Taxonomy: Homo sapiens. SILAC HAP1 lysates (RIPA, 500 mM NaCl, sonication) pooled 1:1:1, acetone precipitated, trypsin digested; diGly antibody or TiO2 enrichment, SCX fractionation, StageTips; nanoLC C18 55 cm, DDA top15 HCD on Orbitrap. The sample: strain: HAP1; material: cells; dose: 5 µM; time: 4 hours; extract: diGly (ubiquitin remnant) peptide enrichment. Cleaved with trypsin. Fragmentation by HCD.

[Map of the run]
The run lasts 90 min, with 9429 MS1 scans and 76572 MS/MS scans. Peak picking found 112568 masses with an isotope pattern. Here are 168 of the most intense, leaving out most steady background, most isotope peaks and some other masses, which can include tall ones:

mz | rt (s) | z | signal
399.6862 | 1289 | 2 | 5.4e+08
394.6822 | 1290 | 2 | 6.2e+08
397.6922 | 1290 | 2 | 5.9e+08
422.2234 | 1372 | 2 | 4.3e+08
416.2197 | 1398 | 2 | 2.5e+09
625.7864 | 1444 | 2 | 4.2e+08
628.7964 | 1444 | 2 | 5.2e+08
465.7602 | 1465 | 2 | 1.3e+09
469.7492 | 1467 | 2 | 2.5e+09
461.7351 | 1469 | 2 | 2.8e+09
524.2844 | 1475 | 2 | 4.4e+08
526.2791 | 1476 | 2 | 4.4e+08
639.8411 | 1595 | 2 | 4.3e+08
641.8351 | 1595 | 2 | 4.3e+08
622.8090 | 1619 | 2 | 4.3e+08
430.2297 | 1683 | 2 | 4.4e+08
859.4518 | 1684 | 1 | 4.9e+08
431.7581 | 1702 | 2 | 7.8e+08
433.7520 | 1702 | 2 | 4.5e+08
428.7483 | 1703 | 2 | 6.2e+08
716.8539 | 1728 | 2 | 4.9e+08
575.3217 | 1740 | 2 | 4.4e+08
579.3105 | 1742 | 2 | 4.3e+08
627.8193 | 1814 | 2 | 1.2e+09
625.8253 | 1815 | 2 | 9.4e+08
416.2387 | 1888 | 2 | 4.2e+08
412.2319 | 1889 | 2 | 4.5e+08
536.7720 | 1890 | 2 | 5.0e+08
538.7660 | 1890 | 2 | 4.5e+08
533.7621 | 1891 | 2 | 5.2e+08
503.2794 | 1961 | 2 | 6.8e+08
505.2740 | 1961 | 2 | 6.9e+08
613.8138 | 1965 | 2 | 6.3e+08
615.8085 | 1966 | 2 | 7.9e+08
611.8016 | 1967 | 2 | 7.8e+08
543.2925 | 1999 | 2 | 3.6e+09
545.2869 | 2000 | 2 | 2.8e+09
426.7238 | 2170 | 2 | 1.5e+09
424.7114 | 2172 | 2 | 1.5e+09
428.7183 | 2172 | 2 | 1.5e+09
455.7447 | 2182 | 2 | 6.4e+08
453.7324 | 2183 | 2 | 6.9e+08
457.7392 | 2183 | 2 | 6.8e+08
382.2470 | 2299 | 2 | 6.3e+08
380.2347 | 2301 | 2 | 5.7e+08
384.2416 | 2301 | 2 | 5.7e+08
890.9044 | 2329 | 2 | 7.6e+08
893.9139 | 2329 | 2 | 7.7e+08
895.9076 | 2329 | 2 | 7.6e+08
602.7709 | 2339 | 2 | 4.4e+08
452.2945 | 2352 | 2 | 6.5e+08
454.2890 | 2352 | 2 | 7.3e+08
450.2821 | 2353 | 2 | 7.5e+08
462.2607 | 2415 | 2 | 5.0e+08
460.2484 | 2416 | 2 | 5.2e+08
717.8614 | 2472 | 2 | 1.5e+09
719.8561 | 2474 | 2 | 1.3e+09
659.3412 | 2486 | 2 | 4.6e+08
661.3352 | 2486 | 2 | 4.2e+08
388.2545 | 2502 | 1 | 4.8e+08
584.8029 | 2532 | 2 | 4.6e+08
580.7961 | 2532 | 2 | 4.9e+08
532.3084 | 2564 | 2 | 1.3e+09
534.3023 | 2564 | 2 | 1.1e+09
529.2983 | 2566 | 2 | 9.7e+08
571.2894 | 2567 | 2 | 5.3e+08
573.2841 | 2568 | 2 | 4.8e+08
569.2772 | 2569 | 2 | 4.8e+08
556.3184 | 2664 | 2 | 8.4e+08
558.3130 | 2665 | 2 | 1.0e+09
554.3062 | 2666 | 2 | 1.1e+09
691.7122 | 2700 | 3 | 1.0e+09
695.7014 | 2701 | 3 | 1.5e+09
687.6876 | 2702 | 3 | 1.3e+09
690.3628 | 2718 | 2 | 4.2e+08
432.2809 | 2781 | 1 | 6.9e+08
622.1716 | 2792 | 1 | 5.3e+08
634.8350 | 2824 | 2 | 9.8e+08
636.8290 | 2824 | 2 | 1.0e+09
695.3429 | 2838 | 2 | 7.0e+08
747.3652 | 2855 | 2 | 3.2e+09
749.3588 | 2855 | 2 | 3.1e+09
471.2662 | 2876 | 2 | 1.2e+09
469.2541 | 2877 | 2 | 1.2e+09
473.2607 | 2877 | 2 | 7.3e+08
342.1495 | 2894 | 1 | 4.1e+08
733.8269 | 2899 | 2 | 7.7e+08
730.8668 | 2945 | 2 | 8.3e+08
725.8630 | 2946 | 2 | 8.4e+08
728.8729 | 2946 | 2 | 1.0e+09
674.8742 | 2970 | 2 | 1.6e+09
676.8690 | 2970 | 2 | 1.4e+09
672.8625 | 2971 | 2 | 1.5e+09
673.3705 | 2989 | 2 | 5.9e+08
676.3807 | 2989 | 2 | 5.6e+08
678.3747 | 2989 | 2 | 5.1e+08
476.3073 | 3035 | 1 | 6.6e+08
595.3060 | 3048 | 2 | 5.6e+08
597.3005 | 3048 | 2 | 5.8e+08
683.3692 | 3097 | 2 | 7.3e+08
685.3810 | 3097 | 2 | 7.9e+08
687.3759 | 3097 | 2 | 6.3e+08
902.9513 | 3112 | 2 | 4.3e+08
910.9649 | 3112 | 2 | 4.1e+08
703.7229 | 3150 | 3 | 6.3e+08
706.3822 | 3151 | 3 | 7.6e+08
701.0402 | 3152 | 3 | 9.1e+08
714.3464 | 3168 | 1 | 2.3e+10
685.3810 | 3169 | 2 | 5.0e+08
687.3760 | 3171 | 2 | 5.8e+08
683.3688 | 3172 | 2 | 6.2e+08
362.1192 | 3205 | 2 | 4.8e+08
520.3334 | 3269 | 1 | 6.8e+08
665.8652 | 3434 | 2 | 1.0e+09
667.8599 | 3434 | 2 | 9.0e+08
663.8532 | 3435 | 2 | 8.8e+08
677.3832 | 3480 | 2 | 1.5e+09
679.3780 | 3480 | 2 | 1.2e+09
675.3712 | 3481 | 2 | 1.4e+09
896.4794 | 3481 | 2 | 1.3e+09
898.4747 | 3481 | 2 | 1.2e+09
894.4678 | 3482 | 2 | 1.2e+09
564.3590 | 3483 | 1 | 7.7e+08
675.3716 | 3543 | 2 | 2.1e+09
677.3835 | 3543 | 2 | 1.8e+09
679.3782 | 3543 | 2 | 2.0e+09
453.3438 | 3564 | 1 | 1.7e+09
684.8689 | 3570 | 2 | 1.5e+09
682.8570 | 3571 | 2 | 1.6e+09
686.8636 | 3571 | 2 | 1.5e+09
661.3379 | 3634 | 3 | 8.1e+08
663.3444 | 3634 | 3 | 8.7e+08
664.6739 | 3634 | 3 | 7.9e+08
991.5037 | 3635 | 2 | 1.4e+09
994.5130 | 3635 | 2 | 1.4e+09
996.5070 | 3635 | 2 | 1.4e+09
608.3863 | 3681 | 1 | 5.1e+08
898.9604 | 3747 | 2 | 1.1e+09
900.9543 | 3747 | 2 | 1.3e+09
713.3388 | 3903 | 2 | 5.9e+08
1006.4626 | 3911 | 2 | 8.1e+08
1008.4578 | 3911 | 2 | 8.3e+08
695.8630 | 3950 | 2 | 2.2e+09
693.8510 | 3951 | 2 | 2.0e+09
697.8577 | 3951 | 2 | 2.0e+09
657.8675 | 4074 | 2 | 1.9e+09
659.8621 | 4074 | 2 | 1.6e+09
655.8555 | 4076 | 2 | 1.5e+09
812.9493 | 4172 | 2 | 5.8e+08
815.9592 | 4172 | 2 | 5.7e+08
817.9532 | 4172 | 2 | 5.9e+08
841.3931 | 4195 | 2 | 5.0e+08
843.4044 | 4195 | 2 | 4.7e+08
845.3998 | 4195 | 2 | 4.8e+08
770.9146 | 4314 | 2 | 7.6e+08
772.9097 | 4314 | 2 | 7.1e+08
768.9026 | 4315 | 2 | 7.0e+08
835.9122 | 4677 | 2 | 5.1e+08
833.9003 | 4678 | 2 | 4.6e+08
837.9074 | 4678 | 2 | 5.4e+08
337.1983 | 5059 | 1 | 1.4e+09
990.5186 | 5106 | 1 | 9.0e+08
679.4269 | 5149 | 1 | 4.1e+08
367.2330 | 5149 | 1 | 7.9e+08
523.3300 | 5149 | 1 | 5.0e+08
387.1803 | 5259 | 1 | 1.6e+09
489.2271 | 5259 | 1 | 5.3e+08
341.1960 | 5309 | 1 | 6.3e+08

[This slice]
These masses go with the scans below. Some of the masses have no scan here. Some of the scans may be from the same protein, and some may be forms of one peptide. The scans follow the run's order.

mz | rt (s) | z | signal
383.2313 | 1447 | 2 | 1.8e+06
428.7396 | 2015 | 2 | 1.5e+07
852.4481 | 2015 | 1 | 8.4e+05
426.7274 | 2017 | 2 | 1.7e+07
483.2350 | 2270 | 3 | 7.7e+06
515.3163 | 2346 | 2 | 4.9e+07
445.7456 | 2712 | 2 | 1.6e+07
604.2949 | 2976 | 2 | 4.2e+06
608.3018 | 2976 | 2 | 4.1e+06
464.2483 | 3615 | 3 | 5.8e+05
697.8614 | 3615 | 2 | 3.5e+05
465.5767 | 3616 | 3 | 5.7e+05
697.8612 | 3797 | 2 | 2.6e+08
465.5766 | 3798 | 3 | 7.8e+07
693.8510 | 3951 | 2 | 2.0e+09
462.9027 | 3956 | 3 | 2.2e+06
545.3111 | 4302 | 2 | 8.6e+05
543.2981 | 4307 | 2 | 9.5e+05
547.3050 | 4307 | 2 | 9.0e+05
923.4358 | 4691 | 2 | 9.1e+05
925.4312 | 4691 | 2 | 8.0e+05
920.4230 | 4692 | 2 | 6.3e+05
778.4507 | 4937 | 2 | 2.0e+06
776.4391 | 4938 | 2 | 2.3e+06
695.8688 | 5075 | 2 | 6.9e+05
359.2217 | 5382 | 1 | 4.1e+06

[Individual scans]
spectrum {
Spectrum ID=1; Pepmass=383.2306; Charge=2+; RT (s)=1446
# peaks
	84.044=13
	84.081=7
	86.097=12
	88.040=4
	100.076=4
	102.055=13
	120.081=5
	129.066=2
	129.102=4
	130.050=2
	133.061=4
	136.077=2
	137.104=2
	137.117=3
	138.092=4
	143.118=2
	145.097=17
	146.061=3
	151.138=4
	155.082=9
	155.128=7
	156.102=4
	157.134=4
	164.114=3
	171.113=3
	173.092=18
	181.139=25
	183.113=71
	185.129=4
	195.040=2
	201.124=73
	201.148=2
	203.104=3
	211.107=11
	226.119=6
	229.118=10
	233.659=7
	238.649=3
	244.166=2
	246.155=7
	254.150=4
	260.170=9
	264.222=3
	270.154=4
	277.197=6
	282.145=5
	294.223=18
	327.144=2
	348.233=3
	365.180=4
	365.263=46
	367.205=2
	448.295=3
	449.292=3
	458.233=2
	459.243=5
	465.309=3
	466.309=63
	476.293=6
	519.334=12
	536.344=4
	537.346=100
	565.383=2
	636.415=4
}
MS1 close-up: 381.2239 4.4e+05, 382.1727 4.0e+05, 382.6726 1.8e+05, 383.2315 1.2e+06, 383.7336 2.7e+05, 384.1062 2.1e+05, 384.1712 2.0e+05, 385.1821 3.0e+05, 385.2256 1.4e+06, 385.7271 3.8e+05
Marked peaks:
181.14	y1+
294.22	y2+
365.26	y3+
466.31	y4+
233.66	y4++
537.35	y5+
636.42	y6+
229.12	b2+
164.11	y1-NH3+
277.20	y2-NH3+
348.23	y3-NH3+
448.30	y4-H2O+
519.33	y5-H2O+
260.17	y5-H2O++
211.11	b2-H2O+
282.15	b3-H2O+
102.06	a1+
201.12	a2+
143.12	VA-CO internal
145.10	AT-CO internal
155.08	AT-H2O internal
157.13	AI-CO internal
171.11	VA internal
173.09	AT internal
185.13	AI internal
84.04	imm E-H2O
86.10	imm L/I
Suggested sequence: EVATAIR[+6.0201], probability 99%
Protein: Small ribosomal subunit protein uS5 (RPS2, P15880)

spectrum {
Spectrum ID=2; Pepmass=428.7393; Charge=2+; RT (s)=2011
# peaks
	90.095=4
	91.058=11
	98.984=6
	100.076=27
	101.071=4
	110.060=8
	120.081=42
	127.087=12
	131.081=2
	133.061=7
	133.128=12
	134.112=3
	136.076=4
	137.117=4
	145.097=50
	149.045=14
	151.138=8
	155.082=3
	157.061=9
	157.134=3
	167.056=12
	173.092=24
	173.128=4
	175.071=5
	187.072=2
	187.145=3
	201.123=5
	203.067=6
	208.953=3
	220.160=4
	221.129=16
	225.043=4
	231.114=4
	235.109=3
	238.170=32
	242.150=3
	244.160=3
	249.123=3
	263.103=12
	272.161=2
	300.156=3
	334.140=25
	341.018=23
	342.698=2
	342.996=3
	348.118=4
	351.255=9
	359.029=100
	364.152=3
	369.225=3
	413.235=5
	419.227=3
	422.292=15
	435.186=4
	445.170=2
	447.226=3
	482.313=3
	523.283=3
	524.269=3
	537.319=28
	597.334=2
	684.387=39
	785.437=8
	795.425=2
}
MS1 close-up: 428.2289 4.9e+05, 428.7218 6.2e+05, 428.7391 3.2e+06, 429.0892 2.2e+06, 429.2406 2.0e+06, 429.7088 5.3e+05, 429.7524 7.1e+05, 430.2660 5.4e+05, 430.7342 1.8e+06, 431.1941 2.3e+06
Marked peaks:
151.14	y1+
238.17	y2+
351.26	y3+
422.29	y4+
537.32	y5+
684.39	y6+
342.70	y6++
785.44	y7+
173.09	b2+
435.19	b4+
133.13	y1-H2O+
134.11	y1-NH3+
220.16	y2-H2O+
155.08	b2-H2O+
145.10	a2+
173.13	IS-CO internal
187.07	DA internal
201.12	IS internal
221.13	TF-CO internal
231.11	TF-H2O internal
235.11	FD-CO internal
249.12	TF internal
263.10	FD internal
272.16	AIS internal
300.16	DAI internal
334.14	FDA internal
364.15	TFD internal
447.23	FDAI internal
120.08	imm F
Suggested sequence: ATFDAISK[+4.0251], probability 99%
Protein: Small ribosomal subunit protein uS5 (RPS2, P15880)

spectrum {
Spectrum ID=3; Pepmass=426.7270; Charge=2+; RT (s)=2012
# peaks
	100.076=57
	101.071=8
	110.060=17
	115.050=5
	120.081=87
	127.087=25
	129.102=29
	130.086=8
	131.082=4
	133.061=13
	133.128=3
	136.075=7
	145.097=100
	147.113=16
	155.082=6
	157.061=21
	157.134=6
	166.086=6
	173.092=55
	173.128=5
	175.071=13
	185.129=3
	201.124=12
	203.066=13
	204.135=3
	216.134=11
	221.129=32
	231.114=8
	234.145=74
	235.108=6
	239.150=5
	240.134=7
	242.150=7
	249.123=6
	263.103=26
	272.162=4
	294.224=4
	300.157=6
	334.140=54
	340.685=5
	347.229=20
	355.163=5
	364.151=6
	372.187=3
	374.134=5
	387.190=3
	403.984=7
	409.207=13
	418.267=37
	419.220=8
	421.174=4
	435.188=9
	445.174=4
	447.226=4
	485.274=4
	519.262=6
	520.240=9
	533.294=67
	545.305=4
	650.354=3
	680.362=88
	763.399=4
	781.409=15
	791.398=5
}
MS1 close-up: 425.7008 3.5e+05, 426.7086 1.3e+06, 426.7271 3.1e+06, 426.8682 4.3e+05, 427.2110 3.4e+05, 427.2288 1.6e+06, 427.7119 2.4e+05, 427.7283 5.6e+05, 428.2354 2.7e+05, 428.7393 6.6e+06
Against scan 2, the neutral mass is about 4.02 Da lighter. Shared peaks include scan 2's b2+ and b4+. Moved by the same mass: scan 2's y1+ to 147.11, y2+ to 234.15, y3+ to 347.23, y4+ to 418.27, y5+ to 533.29.
Marked peaks:
147.11	y1+
234.15	y2+
347.23	y3+
418.27	y4+
533.29	y5+
680.36	y6+
340.69	y6++
781.41	y7+
173.09	b2+
435.19	b4+
129.10	y1-H2O+
130.09	y1-NH3+
216.13	y2-H2O+
201.12	y4-NH3++
763.40	y7-H2O+
155.08	b2-H2O+
145.10	a2+
157.13	AI-CO internal
185.13	AI internal
221.13	TF-CO internal
231.11	TF-H2O internal
235.11	FD-CO internal
249.12	TF internal
263.10	FD internal
272.16	AIS internal
300.16	DAI internal
334.14	FDA internal
364.15	TFD internal
387.19	DAIS internal
447.23	FDAI internal
120.08	imm F
Suggested sequence: ATFDAISK, probability 99%
Protein: Small ribosomal subunit protein uS5 (RPS2, P15880)

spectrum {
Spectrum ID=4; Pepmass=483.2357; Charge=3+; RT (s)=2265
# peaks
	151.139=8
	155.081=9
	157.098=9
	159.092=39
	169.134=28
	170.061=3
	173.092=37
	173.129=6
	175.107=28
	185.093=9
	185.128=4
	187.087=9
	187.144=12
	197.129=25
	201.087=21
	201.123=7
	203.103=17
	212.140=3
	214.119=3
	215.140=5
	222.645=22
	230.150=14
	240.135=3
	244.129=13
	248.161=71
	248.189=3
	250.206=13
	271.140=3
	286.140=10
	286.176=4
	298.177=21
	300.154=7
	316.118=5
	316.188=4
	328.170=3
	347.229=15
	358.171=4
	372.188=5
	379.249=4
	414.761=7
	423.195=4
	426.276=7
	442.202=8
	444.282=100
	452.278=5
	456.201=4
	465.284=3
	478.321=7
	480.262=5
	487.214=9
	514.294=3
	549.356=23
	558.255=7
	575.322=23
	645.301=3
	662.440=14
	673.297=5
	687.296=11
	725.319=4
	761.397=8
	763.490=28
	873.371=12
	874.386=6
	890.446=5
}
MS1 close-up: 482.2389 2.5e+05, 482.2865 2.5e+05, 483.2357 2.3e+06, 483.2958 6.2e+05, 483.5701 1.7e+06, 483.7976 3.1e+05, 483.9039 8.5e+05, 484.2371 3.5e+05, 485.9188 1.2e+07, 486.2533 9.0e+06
Marked peaks:
248.16	y2+
347.23	y3+
444.28	y4+
222.65	y4++
575.32	y5+
761.40	y6+
890.45	y7+
201.09	b2+
558.26	b4+
687.30	b5+
873.37	b6+
230.15	y2-H2O+
426.28	y4-H2O+
173.09	a2+
169.13	PV-CO internal
173.13	VT-CO internal
197.13	PV internal
201.12	VT internal
298.18	PVT internal
328.17	MPV internal
358.17	DK[+114.0429] internal
372.19	K[+114.0429]E internal
487.21	EDK[+114.0429] internal
673.30	DK[+114.0429]EW internal
159.09	imm W
Suggested sequence: AEDK[+114.0429]EWMPVTK, probability 99%
Protein: Small ribosomal subunit protein uS5 (RPS2, P15880)

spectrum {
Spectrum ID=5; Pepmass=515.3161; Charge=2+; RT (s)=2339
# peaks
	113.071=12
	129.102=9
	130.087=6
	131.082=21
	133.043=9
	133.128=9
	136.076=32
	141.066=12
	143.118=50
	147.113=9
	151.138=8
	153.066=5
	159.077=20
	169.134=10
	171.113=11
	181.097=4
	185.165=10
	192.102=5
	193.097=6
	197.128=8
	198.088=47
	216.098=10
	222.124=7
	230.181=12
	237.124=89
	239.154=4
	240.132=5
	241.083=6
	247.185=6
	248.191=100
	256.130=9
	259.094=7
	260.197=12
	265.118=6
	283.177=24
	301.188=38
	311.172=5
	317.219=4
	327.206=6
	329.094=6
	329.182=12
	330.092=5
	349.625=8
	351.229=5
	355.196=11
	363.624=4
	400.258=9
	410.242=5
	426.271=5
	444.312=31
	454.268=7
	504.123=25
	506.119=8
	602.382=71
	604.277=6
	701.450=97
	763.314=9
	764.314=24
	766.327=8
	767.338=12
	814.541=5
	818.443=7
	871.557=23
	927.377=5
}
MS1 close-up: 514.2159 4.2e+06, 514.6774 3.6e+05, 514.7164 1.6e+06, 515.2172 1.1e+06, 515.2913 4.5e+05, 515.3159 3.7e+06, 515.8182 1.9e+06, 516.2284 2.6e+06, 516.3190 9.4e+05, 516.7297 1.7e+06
Marked peaks:
151.14	y1+
248.19	y2+
444.31	y4+
602.38	y6+
701.45	y7+
351.23	y7++
814.54	y8+
871.56	y9+
159.08	b2+
216.10	b3+
329.18	b4+
133.13	y1-H2O+
230.18	y2-H2O+
141.07	b2-H2O+
198.09	b3-H2O+
311.17	b4-H2O+
410.24	b5-H2O+
131.08	a2+
301.19	a4+
143.12	GI-CO internal
169.13	PV-CO internal
171.11	GI internal
197.13	PV internal
256.13	SAP internal
355.20	VSAP internal
Suggested sequence: GTGIVSAPVPK[+4.0251], probability 99%
Protein: Small ribosomal subunit protein uS5 (RPS2, P15880)

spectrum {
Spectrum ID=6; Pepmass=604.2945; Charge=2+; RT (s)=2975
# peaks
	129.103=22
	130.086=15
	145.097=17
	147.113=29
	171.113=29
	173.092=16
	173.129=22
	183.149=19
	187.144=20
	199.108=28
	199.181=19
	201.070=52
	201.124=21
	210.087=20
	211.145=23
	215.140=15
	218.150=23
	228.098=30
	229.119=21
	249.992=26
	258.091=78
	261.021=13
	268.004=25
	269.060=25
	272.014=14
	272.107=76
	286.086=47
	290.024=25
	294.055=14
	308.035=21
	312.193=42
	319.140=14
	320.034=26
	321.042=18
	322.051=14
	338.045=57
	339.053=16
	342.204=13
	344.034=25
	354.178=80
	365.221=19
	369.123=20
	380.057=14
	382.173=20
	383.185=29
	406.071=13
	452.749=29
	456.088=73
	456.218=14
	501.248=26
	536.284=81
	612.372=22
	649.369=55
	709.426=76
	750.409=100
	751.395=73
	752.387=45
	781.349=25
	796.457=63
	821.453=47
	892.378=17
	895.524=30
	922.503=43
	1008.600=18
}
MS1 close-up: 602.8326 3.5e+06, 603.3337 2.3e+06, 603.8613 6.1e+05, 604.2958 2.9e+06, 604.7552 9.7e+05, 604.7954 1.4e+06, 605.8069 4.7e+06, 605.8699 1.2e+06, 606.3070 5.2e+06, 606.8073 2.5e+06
Marked peaks:
147.11	y1+
218.15	y2+
365.22	y3+
536.28	y5+
649.37	y6+
750.41	y7+
821.45	y8+
922.50	y9+
286.09	b2+
129.10	y1-H2O+
130.09	y1-NH3+
201.12	y2-NH3+
452.75	y9-H2O++
369.12	b3-H2O+
258.09	a2+
319.14	GNF internal
Suggested sequence: GC[+125.0477]TATLGNFAK, probability 90%
Protein: Small ribosomal subunit protein uS5 (RPS2, P15880)
Likely co-fragmented peptide: TPLVSPPGPLTK, 2+, precursor 603.86. Ions: b2+ 199.11, b3+ 312.19, y6+ 612.37, y7+ 709.43, y8+ 796.46, y9+ 895.52

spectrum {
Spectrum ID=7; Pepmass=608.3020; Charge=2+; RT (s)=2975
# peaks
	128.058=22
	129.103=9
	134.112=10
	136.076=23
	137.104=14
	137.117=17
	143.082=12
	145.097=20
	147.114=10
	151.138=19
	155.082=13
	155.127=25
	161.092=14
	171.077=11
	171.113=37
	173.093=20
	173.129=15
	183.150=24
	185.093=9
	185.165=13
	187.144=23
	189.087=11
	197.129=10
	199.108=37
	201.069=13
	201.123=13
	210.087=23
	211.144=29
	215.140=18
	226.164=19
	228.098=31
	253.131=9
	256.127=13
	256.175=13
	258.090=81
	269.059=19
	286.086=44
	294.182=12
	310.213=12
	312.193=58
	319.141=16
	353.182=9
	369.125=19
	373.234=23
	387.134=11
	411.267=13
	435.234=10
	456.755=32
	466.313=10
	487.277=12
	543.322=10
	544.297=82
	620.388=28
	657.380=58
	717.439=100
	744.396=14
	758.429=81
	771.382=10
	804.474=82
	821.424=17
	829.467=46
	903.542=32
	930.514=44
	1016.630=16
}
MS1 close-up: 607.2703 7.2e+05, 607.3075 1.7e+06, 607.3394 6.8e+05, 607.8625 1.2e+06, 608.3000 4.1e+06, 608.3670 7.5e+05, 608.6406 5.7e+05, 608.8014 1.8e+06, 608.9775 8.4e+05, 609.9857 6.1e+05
Against scan 6, this peptide measures about 8.02 Da heavier. The peaks in common include that scan's b2+. Shifted by that mass: that scan's y1+ to 155.13, y2+ to 226.16, y3+ to 373.23, y5+ to 544.30, y6+ to 657.38.
Marked peaks:
155.13	y1+
226.16	y2+
373.23	y3+
487.28	y4+
544.30	y5+
657.38	y6+
758.43	y7+
829.47	y8+
930.51	y9+
286.09	b2+
387.13	b3+
137.12	y1-H2O+
456.76	y9-H2O++
369.13	b3-H2O+
258.09	a2+
319.14	GNF internal
Suggested sequence: GC[+125.0477]TATLGNFAK[+8.0142], probability 90%
Protein: Small ribosomal subunit protein uS5 (RPS2, P15880)

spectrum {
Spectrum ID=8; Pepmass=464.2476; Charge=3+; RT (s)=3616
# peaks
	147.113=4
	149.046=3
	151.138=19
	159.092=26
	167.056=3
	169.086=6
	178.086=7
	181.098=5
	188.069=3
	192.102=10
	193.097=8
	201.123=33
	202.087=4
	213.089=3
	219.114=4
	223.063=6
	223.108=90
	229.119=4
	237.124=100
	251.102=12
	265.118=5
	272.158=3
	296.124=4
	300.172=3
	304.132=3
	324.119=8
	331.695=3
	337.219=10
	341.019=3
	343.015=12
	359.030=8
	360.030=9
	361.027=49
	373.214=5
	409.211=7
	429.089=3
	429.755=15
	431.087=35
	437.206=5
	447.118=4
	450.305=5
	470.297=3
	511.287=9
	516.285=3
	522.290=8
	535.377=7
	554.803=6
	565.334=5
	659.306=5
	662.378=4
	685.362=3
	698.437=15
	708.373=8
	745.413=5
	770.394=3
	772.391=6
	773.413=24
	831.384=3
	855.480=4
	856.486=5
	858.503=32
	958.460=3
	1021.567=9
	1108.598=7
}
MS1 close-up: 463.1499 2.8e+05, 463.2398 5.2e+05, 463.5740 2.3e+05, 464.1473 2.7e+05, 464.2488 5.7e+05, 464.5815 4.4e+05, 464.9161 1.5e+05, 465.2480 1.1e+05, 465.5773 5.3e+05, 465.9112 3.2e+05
Marked peaks:
151.14	y1+
337.22	y2+
450.31	y3+
565.33	y4+
662.38	y5+
331.70	y5++
265.12	b2+
745.41	y6-H2O+
373.21	y6-H2O++
858.50	y7-H2O+
429.76	y7-H2O++
1021.57	y8-H2O+
511.29	y8-H2O++
1108.60	y9-H2O+
554.80	y9-H2O++
237.12	a2+
159.09	imm W
Suggested sequence: TYSYLTPDLWK[+4.0251], probability 99%
Protein: Small ribosomal subunit protein uS5 (RPS2, P15880)

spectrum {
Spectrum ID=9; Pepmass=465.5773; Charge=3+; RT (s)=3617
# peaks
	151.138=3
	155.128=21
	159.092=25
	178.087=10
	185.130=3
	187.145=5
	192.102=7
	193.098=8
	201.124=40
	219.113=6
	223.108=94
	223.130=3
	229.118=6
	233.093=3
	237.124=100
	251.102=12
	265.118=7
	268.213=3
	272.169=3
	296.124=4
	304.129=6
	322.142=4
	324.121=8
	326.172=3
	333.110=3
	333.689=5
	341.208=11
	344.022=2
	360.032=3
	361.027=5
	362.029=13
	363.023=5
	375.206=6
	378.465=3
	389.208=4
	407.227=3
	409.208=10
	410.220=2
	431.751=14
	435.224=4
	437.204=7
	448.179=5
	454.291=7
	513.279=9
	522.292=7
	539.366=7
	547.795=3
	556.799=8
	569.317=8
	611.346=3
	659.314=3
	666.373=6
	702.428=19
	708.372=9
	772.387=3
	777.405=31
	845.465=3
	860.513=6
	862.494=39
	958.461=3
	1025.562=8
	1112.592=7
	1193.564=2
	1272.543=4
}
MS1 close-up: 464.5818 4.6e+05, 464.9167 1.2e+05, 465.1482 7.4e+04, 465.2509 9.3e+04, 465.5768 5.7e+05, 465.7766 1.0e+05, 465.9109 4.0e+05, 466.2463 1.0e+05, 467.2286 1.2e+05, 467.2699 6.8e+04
Compared with scan 8, the neutral mass is about 3.99 Da heavier. Recurring here: that scan's b2+. Moved by the same mass: that scan's y1+ to 155.13, y2+ to 341.21, y3+ to 454.29, y4+ to 569.32, y5+ to 666.37.
Marked peaks:
155.13	y1+
341.21	y2+
454.29	y3+
569.32	y4+
666.37	y5+
333.69	y5++
522.29	y8++
265.12	b2+
375.21	y6-H2O++
862.49	y7-H2O+
431.75	y7-H2O++
1025.56	y8-H2O+
513.28	y8-H2O++
1112.59	y9-H2O+
556.80	y9-H2O++
237.12	a2+
201.12	DL-CO internal
223.11	YS-CO internal
229.12	DL internal
233.09	YS-H2O internal
251.10	YS internal
326.17	PDL internal
159.09	imm W
Suggested sequence: TYSYLTPDLWK[+8.0142], probability 99%
Protein: Small ribosomal subunit protein uS5 (RPS2, P15880)

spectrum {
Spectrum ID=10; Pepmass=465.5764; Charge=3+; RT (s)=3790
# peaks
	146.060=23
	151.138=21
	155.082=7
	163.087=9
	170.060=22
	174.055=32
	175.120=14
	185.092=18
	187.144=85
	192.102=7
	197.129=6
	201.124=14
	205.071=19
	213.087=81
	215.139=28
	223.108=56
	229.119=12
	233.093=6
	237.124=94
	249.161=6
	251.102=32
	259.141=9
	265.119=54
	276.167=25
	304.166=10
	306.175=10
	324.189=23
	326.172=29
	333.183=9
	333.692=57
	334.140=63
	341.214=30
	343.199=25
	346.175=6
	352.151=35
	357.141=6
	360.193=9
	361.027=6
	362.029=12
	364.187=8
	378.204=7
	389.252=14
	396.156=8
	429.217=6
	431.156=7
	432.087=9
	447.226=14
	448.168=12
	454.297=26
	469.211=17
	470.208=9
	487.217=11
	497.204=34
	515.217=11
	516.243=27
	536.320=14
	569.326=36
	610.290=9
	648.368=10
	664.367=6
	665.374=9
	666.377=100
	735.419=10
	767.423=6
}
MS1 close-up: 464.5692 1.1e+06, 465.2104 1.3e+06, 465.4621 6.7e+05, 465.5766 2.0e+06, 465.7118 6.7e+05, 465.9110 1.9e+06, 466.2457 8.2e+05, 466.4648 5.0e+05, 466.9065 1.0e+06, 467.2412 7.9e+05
The same precursor as scan 9, but 3 min later. Recurring here: scan 9's b2+, y2+, y3+, y4+, y5+ and y5++.
Marked peaks:
341.21	y2+
454.30	y3+
569.33	y4+
666.38	y5+
333.69	y5++
767.42	y6+
265.12	b2+
352.15	b3+
515.22	b4+
324.19	y2-NH3+
648.37	y5-H2O+
334.14	b3-H2O+
497.20	b4-H2O+
610.29	b5-H2O+
237.12	a2+
326.17	PDL internal
360.19	YLT-H2O internal
378.20	YLT internal
Suggested sequence: TYSYLTPDLWK[+8.0142], probability 99%
Protein: Small ribosomal subunit protein uS5 (RPS2, P15880)

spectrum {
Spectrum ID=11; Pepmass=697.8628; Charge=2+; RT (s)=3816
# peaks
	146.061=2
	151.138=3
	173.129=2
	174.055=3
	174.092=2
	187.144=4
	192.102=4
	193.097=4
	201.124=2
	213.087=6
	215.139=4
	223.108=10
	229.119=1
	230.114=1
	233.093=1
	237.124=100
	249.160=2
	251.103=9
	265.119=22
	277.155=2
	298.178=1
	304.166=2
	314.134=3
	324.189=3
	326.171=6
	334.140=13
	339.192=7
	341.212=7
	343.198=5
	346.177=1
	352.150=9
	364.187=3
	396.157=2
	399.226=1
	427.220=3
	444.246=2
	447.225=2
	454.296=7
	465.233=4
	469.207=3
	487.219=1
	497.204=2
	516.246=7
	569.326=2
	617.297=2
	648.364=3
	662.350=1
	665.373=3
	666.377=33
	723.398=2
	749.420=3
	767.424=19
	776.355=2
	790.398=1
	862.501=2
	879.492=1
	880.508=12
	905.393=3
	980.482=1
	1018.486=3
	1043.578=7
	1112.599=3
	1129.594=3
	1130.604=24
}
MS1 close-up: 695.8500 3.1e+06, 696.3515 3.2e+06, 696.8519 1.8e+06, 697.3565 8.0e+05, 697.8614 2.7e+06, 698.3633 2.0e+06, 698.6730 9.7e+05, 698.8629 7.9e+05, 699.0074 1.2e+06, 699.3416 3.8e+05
The same neutral mass as scan 9, in a different charge state, but 3 min later. Shared peaks include that scan's b2+, y2+, y3+, y4+ and y5+.
Marked peaks:
341.21	y2+
454.30	y3+
569.33	y4+
666.38	y5+
767.42	y6+
880.51	y7+
1043.58	y8+
1130.60	y9+
265.12	b2+
352.15	b3+
324.19	y2-NH3+
648.36	y5-H2O+
749.42	y6-H2O+
862.50	y7-H2O+
1112.60	y9-H2O+
334.14	b3-H2O+
497.20	b4-H2O+
237.12	a2+
187.14	LT-CO internal
201.12	DL-CO internal
213.09	PD internal
215.14	LT internal
223.11	YS-CO internal
229.12	DL internal
233.09	YS-H2O internal
249.16	YL-CO internal
251.10	YS internal
277.16	YL internal
326.17	PDL internal
346.18	SYL-H2O internal
364.19	SYL internal
427.22	LTPD internal
Suggested sequence: TYSYLTPDLWK[+8.0142], probability 99%
Protein: Small ribosomal subunit protein uS5 (RPS2, P15880)

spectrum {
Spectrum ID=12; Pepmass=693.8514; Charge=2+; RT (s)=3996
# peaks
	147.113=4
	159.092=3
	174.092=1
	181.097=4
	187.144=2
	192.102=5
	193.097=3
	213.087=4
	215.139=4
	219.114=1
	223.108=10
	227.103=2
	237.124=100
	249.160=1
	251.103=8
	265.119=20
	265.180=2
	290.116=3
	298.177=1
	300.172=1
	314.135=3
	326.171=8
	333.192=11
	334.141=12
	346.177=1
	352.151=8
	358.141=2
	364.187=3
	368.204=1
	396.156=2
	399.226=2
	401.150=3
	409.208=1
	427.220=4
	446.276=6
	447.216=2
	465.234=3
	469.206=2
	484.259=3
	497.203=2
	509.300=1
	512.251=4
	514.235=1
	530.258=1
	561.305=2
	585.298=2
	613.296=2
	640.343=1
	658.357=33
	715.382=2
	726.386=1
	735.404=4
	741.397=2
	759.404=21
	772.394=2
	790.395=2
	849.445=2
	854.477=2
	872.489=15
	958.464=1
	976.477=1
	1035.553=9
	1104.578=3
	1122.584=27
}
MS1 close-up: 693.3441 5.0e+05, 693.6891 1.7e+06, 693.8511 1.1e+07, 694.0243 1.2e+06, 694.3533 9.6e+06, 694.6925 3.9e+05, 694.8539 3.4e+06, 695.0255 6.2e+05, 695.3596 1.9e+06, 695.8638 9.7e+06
Relative to scan 8, the neutral mass is about 4.03 Da lighter. Recurring here: that scan's b2+. Shifted by that mass: scan 8's y2+ to 333.19, y3+ to 446.28, y4+ to 561.31, y5+ to 658.36.
Marked peaks:
147.11	y1+
333.19	y2+
446.28	y3+
561.31	y4+
658.36	y5+
759.40	y6+
872.49	y7+
1035.55	y8+
1122.58	y9+
265.12	b2+
352.15	b3+
640.34	y5-H2O+
741.40	y6-H2O+
854.48	y7-H2O+
1104.58	y9-H2O+
334.14	b3-H2O+
497.20	b4-H2O+
237.12	a2+
187.14	LT-CO internal
213.09	PD internal
215.14	LT internal
223.11	YS-CO internal
251.10	YS internal
300.17	LW internal
314.14	TPD internal
326.17	PDL internal
346.18	SYL-H2O internal
364.19	SYL internal
427.22	LTPD internal
465.23	SYLT internal
512.25	PDLW internal
159.09	imm W
Suggested sequence: TYSYLTPDLWK, probability 99%
Protein: Small ribosomal subunit protein uS5 (RPS2, P15880)

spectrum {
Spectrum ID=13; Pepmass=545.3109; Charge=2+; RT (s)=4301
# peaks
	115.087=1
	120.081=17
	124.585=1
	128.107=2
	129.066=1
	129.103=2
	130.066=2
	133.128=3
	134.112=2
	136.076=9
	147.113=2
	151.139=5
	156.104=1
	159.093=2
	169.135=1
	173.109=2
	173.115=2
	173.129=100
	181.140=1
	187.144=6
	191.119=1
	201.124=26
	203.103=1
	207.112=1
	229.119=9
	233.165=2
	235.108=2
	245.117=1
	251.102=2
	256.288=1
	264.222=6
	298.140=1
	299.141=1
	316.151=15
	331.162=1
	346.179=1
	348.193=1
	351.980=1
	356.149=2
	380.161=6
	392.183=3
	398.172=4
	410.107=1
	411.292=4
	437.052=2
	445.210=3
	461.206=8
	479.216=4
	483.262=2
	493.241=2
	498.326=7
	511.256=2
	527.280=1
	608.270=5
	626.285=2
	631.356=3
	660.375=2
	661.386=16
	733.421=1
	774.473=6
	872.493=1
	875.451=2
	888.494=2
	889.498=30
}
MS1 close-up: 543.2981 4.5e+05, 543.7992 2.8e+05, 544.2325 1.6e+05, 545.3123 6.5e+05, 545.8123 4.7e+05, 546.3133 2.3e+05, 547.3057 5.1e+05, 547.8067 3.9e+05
Marked peaks:
151.14	y1+
264.22	y2+
411.29	y3+
498.33	y4+
661.39	y5+
774.47	y6+
889.50	y7+
201.12	b2+
316.15	b3+
133.13	y1-H2O+
134.11	y1-NH3+
298.14	b3-H2O+
173.13	a2+
207.11	SF-CO internal
229.12	LD internal
235.11	SF internal
251.10	YS internal
348.19	SFI internal
380.16	YSF-H2O internal
392.18	DIY internal
398.17	YSF internal
479.22	DIYS internal
511.26	IYSF internal
120.08	imm F
136.08	imm Y
Suggested sequence: SLDIYSFIK[+4.0251], probability 99%
Protein: Translation initiation factor eIF2B subunit gamma (EIF2B3, Q9NR50)

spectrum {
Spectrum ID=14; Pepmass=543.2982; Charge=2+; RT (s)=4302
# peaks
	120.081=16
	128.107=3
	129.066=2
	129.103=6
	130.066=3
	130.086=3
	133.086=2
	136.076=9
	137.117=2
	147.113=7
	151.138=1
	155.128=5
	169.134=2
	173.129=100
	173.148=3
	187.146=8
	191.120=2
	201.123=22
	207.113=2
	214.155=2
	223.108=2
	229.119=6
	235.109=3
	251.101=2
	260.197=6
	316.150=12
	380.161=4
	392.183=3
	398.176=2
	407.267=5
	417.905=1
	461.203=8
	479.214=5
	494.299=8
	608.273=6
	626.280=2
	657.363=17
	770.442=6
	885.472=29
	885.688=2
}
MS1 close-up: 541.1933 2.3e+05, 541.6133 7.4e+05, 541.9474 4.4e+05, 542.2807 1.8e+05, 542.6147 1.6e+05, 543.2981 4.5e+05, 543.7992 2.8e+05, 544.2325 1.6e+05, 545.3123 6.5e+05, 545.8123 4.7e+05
Against scan 13, the neutral mass is about 4.03 Da lighter. The peaks in common include that scan's b2+ and b3+. Shifted by that mass: scan 13's y1+ to 147.11, y2+ to 260.20, y3+ to 407.27, y4+ to 494.30, y5+ to 657.36.
Marked peaks:
147.11	y1+
260.20	y2+
407.27	y3+
494.30	y4+
657.36	y5+
770.44	y6+
885.47	y7+
201.12	b2+
316.15	b3+
129.10	y1-H2O+
130.09	y1-NH3+
173.13	a2+
207.11	SF-CO internal
223.11	YS-CO internal
229.12	LD internal
235.11	SF internal
251.10	YS internal
392.18	DIY internal
479.21	DIYS internal
120.08	imm F
136.08	imm Y
Suggested sequence: SLDIYSFIK, probability 99%
Protein: Translation initiation factor eIF2B subunit gamma (EIF2B3, Q9NR50)

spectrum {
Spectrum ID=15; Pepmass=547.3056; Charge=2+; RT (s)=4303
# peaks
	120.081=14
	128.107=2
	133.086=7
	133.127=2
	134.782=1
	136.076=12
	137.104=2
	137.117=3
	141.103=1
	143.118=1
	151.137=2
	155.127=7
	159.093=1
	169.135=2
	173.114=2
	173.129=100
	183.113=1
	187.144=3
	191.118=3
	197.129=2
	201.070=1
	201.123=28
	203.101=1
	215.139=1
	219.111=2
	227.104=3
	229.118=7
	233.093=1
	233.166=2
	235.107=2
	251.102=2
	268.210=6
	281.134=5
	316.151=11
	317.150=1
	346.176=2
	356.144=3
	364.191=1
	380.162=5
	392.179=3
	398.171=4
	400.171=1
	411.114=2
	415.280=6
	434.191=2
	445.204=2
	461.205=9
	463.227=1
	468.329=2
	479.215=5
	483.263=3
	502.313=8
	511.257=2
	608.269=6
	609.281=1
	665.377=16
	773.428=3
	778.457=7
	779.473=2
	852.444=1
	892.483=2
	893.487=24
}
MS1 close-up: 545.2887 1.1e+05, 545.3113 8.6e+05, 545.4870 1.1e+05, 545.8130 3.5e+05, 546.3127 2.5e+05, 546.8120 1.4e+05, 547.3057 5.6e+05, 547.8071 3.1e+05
Compared with scan 14, this peptide measures about 8.01 Da heavier. Recurring here: scan 14's b2+ and b3+. Shifted by that mass: scan 14's y1+ to 155.13, y2+ to 268.21, y3+ to 415.28, y4+ to 502.31, y5+ to 665.38.
Marked peaks:
155.13	y1+
268.21	y2+
415.28	y3+
502.31	y4+
665.38	y5+
778.46	y6+
893.49	y7+
201.12	b2+
316.15	b3+
137.12	y1-H2O+
183.11	b2-H2O+
173.13	a2+
229.12	LD internal
233.09	YS-H2O internal
235.11	SF internal
251.10	YS internal
380.16	YSF-H2O internal
398.17	YSF internal
479.22	DIYS internal
511.26	IYSF internal
120.08	imm F
136.08	imm Y
Suggested sequence: SLDIYSFIK[+8.0142], probability 99%
Protein: Translation initiation factor eIF2B subunit gamma (EIF2B3, Q9NR50)

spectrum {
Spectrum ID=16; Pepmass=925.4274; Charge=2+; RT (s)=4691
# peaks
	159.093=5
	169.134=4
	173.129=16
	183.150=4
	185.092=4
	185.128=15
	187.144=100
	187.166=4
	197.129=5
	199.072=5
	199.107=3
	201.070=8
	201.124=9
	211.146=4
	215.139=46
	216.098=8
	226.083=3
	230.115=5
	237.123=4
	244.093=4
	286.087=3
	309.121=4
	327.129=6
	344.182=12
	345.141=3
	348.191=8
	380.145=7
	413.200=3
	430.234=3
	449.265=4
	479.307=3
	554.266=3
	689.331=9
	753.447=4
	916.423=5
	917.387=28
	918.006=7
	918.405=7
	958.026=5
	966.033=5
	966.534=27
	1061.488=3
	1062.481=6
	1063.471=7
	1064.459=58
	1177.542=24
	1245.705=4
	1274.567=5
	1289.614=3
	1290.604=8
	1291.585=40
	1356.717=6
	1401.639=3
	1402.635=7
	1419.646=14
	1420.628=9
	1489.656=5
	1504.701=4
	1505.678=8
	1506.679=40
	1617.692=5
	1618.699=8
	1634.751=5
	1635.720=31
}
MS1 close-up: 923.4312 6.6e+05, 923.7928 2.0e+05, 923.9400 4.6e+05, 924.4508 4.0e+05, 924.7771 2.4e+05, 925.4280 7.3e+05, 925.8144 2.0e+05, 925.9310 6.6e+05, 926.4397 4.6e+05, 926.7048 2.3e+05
Marked peaks:
185.13	y1+
348.19	y2+
689.33	y4+
917.39	y5+
1064.46	y6+
1177.54	y7+
1291.59	y8+
1419.65	y9+
1506.68	y10+
1635.72	y11+
215.14	b2+
344.18	b3+
1274.57	y8-NH3+
1489.66	y10-NH3+
1618.70	y11-NH3+
197.13	b2-H2O+
413.20	b4-H2O+
187.14	a2+
916.42	parent-H2O++
216.10	SQ internal
327.13	ESQ-H2O internal
345.14	ESQ internal
Suggested sequence: TLESQNLFC[+125.0477]C[+125.0477]LYR[+10.0083], probability 90%
Protein: Protein VAC14 homolog (VAC14, Q08AM6)

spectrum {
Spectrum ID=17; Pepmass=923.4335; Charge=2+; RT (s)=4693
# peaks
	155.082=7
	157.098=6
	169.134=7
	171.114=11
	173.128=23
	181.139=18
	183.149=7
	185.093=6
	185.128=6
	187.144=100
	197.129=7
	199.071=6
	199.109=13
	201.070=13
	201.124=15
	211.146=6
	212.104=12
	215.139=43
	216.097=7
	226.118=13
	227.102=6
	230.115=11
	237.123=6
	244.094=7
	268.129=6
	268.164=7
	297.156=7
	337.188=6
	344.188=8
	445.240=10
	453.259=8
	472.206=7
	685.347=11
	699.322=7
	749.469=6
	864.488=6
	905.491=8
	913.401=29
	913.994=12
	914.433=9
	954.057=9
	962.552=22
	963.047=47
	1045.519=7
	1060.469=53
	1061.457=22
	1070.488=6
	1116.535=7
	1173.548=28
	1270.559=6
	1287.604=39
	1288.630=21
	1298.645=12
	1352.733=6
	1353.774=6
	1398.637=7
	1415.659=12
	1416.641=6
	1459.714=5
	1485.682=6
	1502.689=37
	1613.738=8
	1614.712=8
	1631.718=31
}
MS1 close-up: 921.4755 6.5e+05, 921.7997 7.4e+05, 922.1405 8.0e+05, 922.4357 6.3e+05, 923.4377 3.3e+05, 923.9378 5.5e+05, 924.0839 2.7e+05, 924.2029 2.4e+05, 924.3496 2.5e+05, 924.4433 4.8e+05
Against scan 16, this peptide measures about 3.99 Da lighter. The peaks in common include scan 16's b2+ and b3+. Moved by the same mass: that scan's y1+ to 181.14, y4+ to 685.35, y5+ to 913.40, y6+ to 1060.47, y7+ to 1173.55.
Marked peaks:
181.14	y1+
685.35	y4+
913.40	y5+
1060.47	y6+
1173.55	y7+
1287.60	y8+
1415.66	y9+
1631.72	y11+
215.14	b2+
344.19	b3+
1502.69	b11+
1270.56	y8-NH3+
1398.64	y9-NH3+
1485.68	y10-NH3+
1613.74	y11-H2O+
1614.71	y11-NH3+
197.13	b2-H2O+
187.14	a2+
914.43	parent-H2O++
216.10	SQ internal
Suggested sequence: TLESQNLFC[+125.0477]C[+125.0477]LYR[+6.0201], probability 90%
Protein: Protein VAC14 homolog (VAC14, Q08AM6)

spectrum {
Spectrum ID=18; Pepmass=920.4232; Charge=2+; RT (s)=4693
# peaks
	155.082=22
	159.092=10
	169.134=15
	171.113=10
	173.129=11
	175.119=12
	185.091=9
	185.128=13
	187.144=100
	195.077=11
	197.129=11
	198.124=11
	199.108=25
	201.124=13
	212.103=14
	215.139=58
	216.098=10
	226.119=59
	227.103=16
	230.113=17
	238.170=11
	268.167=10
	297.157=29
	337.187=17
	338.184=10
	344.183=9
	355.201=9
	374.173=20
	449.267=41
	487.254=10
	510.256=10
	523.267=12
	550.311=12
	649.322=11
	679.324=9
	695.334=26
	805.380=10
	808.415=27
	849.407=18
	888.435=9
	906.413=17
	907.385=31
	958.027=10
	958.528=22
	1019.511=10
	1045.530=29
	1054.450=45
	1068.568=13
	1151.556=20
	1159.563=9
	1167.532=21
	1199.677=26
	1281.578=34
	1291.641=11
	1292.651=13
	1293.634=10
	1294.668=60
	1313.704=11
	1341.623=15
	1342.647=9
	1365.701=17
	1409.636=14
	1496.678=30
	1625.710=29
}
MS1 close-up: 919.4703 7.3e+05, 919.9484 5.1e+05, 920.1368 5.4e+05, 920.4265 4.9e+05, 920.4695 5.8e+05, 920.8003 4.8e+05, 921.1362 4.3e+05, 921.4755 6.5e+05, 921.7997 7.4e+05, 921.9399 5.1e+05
Against scan 17, this peptide measures about 6.02 Da lighter. Recurring here: that scan's b2+ and b3+. Shifted by that mass: scan 17's y1+ to 175.12, y4+ to 679.32, y5+ to 907.39, y6+ to 1054.45, y7+ to 1167.53.
Marked peaks:
175.12	y1+
338.18	y2+
679.32	y4+
907.39	y5+
1054.45	y6+
1167.53	y7+
1281.58	y8+
1409.64	y9+
1496.68	y10+
1625.71	y11+
215.14	b2+
344.18	b3+
197.13	b2-H2O+
187.14	a2+
Suggested sequence: TLESQNLFC[+125.0477]C[+125.0477]LYR, probability 90%
Protein: Protein VAC14 homolog (VAC14, Q08AM6)

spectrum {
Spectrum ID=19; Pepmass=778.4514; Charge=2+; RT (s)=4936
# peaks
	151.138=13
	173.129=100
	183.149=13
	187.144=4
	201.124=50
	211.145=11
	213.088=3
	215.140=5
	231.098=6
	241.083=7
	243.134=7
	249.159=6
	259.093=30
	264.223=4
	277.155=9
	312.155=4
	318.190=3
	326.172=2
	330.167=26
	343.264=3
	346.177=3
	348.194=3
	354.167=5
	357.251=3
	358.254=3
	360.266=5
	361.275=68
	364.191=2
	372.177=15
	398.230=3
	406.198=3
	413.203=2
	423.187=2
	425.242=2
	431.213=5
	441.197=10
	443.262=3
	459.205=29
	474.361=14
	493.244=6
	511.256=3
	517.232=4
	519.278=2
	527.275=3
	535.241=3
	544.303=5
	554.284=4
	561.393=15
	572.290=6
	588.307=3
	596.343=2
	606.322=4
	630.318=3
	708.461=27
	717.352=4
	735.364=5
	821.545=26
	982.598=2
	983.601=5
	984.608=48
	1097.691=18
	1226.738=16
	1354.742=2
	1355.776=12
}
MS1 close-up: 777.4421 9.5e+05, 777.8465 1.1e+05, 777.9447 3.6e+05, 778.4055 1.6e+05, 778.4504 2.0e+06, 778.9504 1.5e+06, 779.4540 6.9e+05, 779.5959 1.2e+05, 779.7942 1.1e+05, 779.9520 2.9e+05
Marked peaks:
151.14	y1+
264.22	y2+
361.28	y3+
474.36	y4+
561.39	y5+
708.46	y6+
821.55	y7+
984.61	y8+
1097.69	y9+
1226.74	y10+
1355.78	y11+
201.12	b2+
330.17	b3+
459.21	b4+
572.29	b5+
735.36	b6+
343.26	y3-H2O+
312.16	b3-H2O+
441.20	b4-H2O+
554.28	b5-H2O+
717.35	b6-H2O+
173.13	a2+
431.21	a4+
183.15	LP-CO internal
211.15	LP internal
215.14	LE-CO internal
231.10	EE-CO internal
241.08	EE-H2O internal
243.13	LE internal
249.16	IY-CO internal
259.09	EE internal
277.16	IY internal
348.19	LFS internal
354.17	LEE-H2O internal
372.18	LEE internal
406.20	EIY internal
511.26	YLFS internal
535.24	EEIY internal
Suggested sequence: SLEEIYLFSLPIK[+4.0251], probability 99%
Protein: Small ribosomal subunit protein uS5 (RPS2, P15880)

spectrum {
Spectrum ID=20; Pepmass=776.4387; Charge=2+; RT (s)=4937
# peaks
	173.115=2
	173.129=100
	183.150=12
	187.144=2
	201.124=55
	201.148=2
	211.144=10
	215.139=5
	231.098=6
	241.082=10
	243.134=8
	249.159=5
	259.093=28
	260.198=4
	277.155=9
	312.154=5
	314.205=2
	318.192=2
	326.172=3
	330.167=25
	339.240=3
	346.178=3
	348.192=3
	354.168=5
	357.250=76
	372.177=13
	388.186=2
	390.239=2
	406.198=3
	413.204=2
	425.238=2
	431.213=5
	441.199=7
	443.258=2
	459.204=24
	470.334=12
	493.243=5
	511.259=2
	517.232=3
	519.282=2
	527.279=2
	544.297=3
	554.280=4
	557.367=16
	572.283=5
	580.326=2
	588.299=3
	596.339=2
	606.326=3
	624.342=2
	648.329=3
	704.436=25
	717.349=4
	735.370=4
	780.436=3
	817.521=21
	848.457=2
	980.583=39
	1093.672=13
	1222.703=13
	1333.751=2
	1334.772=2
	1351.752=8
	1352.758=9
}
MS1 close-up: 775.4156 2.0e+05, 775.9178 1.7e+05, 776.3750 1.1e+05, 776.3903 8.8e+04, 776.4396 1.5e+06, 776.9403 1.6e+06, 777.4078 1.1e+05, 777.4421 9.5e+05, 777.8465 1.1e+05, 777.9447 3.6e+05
Compared with scan 19, the neutral mass is about 4.03 Da lighter. Recurring here: scan 19's b2+ and b3+. Shifted by that mass: scan 19's y2+ to 260.20, y3+ to 357.25, y4+ to 470.33, y5+ to 557.37, y6+ to 704.44.
Marked peaks:
260.20	y2+
357.25	y3+
470.33	y4+
557.37	y5+
704.44	y6+
817.52	y7+
980.58	y8+
1093.67	y9+
1222.70	y10+
1351.75	y11+
201.12	b2+
330.17	b3+
339.24	y3-H2O+
1333.75	y11-H2O+
312.15	b3-H2O+
441.20	b4-H2O+
554.28	b5-H2O+
717.35	b6-H2O+
173.13	a2+
183.15	LP-CO internal
211.14	LP internal
215.14	LE-CO internal
231.10	EE-CO internal
241.08	EE-H2O internal
243.13	LE internal
249.16	IY-CO internal
259.09	EE internal
277.16	IY internal
348.19	LFS internal
354.17	LEE-H2O internal
372.18	LEE internal
388.19	EIY-H2O internal
390.24	IYL internal
406.20	EIY internal
511.26	YLFS internal
519.28	EIYL internal
1352.76	y11+ M+1
Suggested sequence: SLEEIYLFSLPIK, probability 99%
Protein: Small ribosomal subunit protein uS5 (RPS2, P15880)

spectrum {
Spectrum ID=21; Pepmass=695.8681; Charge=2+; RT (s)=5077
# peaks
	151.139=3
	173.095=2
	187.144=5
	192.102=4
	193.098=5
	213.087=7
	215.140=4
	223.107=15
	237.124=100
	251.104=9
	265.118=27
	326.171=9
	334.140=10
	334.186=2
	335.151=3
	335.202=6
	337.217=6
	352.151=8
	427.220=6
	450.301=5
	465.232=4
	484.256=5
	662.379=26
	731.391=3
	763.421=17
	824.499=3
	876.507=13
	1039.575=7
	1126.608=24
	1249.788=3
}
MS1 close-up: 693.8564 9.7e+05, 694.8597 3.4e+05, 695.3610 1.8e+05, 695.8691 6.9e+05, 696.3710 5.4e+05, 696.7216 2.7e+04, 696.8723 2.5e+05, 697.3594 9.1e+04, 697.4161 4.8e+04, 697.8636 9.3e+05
The same neutral mass as scan 8, in a different charge state, but 24 min later. The peaks in common include that scan's b2+, y1+, y2+, y3+ and y5+.
Marked peaks:
151.14	y1+
337.22	y2+
450.30	y3+
662.38	y5+
763.42	y6+
876.51	y7+
1039.58	y8+
1126.61	y9+
265.12	b2+
352.15	b3+
334.14	b3-H2O+
237.12	a2+
187.14	LT-CO internal
213.09	PD internal
215.14	LT internal
223.11	YS-CO internal
251.10	YS internal
326.17	PDL internal
427.22	LTPD internal
465.23	SYLT internal
Suggested sequence: TYSYLTPDLWK[+4.0251], probability 99%
Protein: Small ribosomal subunit protein uS5 (RPS2, P15880)

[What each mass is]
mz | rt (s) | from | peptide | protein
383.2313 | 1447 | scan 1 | EVATAIR[+6.0201] | RPS2
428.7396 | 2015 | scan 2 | ATFDAISK[+4.0251] | RPS2
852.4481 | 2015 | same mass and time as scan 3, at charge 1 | ATFDAISK | RPS2
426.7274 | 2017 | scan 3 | ATFDAISK | RPS2
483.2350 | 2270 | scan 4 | AEDK[+114.0429]EWMPVTK | RPS2
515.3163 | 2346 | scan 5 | GTGIVSAPVPK[+4.0251] | RPS2
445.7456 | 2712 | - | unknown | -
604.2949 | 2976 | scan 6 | GC[+125.0477]TATLGNFAK | RPS2
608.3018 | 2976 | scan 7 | GC[+125.0477]TATLGNFAK[+8.0142] | RPS2
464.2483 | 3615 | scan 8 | TYSYLTPDLWK[+4.0251] | RPS2
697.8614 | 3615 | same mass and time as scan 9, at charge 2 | TYSYLTPDLWK[+8.0142] | RPS2
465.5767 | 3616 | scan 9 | TYSYLTPDLWK[+8.0142] | RPS2
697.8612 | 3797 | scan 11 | TYSYLTPDLWK[+8.0142] | RPS2
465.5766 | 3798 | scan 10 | TYSYLTPDLWK[+8.0142] | RPS2
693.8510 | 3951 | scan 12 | TYSYLTPDLWK | RPS2
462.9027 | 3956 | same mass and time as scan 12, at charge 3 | TYSYLTPDLWK | RPS2
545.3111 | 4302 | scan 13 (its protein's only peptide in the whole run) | SLDIYSFIK[+4.0251] | EIF2B3 (rests on one peptide)
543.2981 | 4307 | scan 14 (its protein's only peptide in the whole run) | SLDIYSFIK | EIF2B3 (rests on one peptide)
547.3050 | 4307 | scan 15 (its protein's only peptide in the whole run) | SLDIYSFIK[+8.0142] | EIF2B3 (rests on one peptide)
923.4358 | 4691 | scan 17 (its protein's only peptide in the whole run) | TLESQNLFC[+125.0477]C[+125.0477]LYR[+6.0201] | VAC14 (rests on one peptide)
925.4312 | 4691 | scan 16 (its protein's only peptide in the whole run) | TLESQNLFC[+125.0477]C[+125.0477]LYR[+10.0083] | VAC14 (rests on one peptide)
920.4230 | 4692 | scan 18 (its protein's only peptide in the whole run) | TLESQNLFC[+125.0477]C[+125.0477]LYR | VAC14 (rests on one peptide)
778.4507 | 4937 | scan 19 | SLEEIYLFSLPIK[+4.0251] | RPS2
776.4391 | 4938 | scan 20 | SLEEIYLFSLPIK | RPS2
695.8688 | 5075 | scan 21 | TYSYLTPDLWK[+4.0251] | RPS2
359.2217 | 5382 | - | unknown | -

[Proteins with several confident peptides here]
- Scans 1, 2, 3, 4, 5, 6, 7, 8, 9, 10, 11, 12, 19, 20 and 21: 7 peptides of Small ribosomal subunit protein uS5 (RPS2, P15880). These scans cover residues 55-65, 77-89, 146-152, 201-211 and 228-257 of its 293 residues.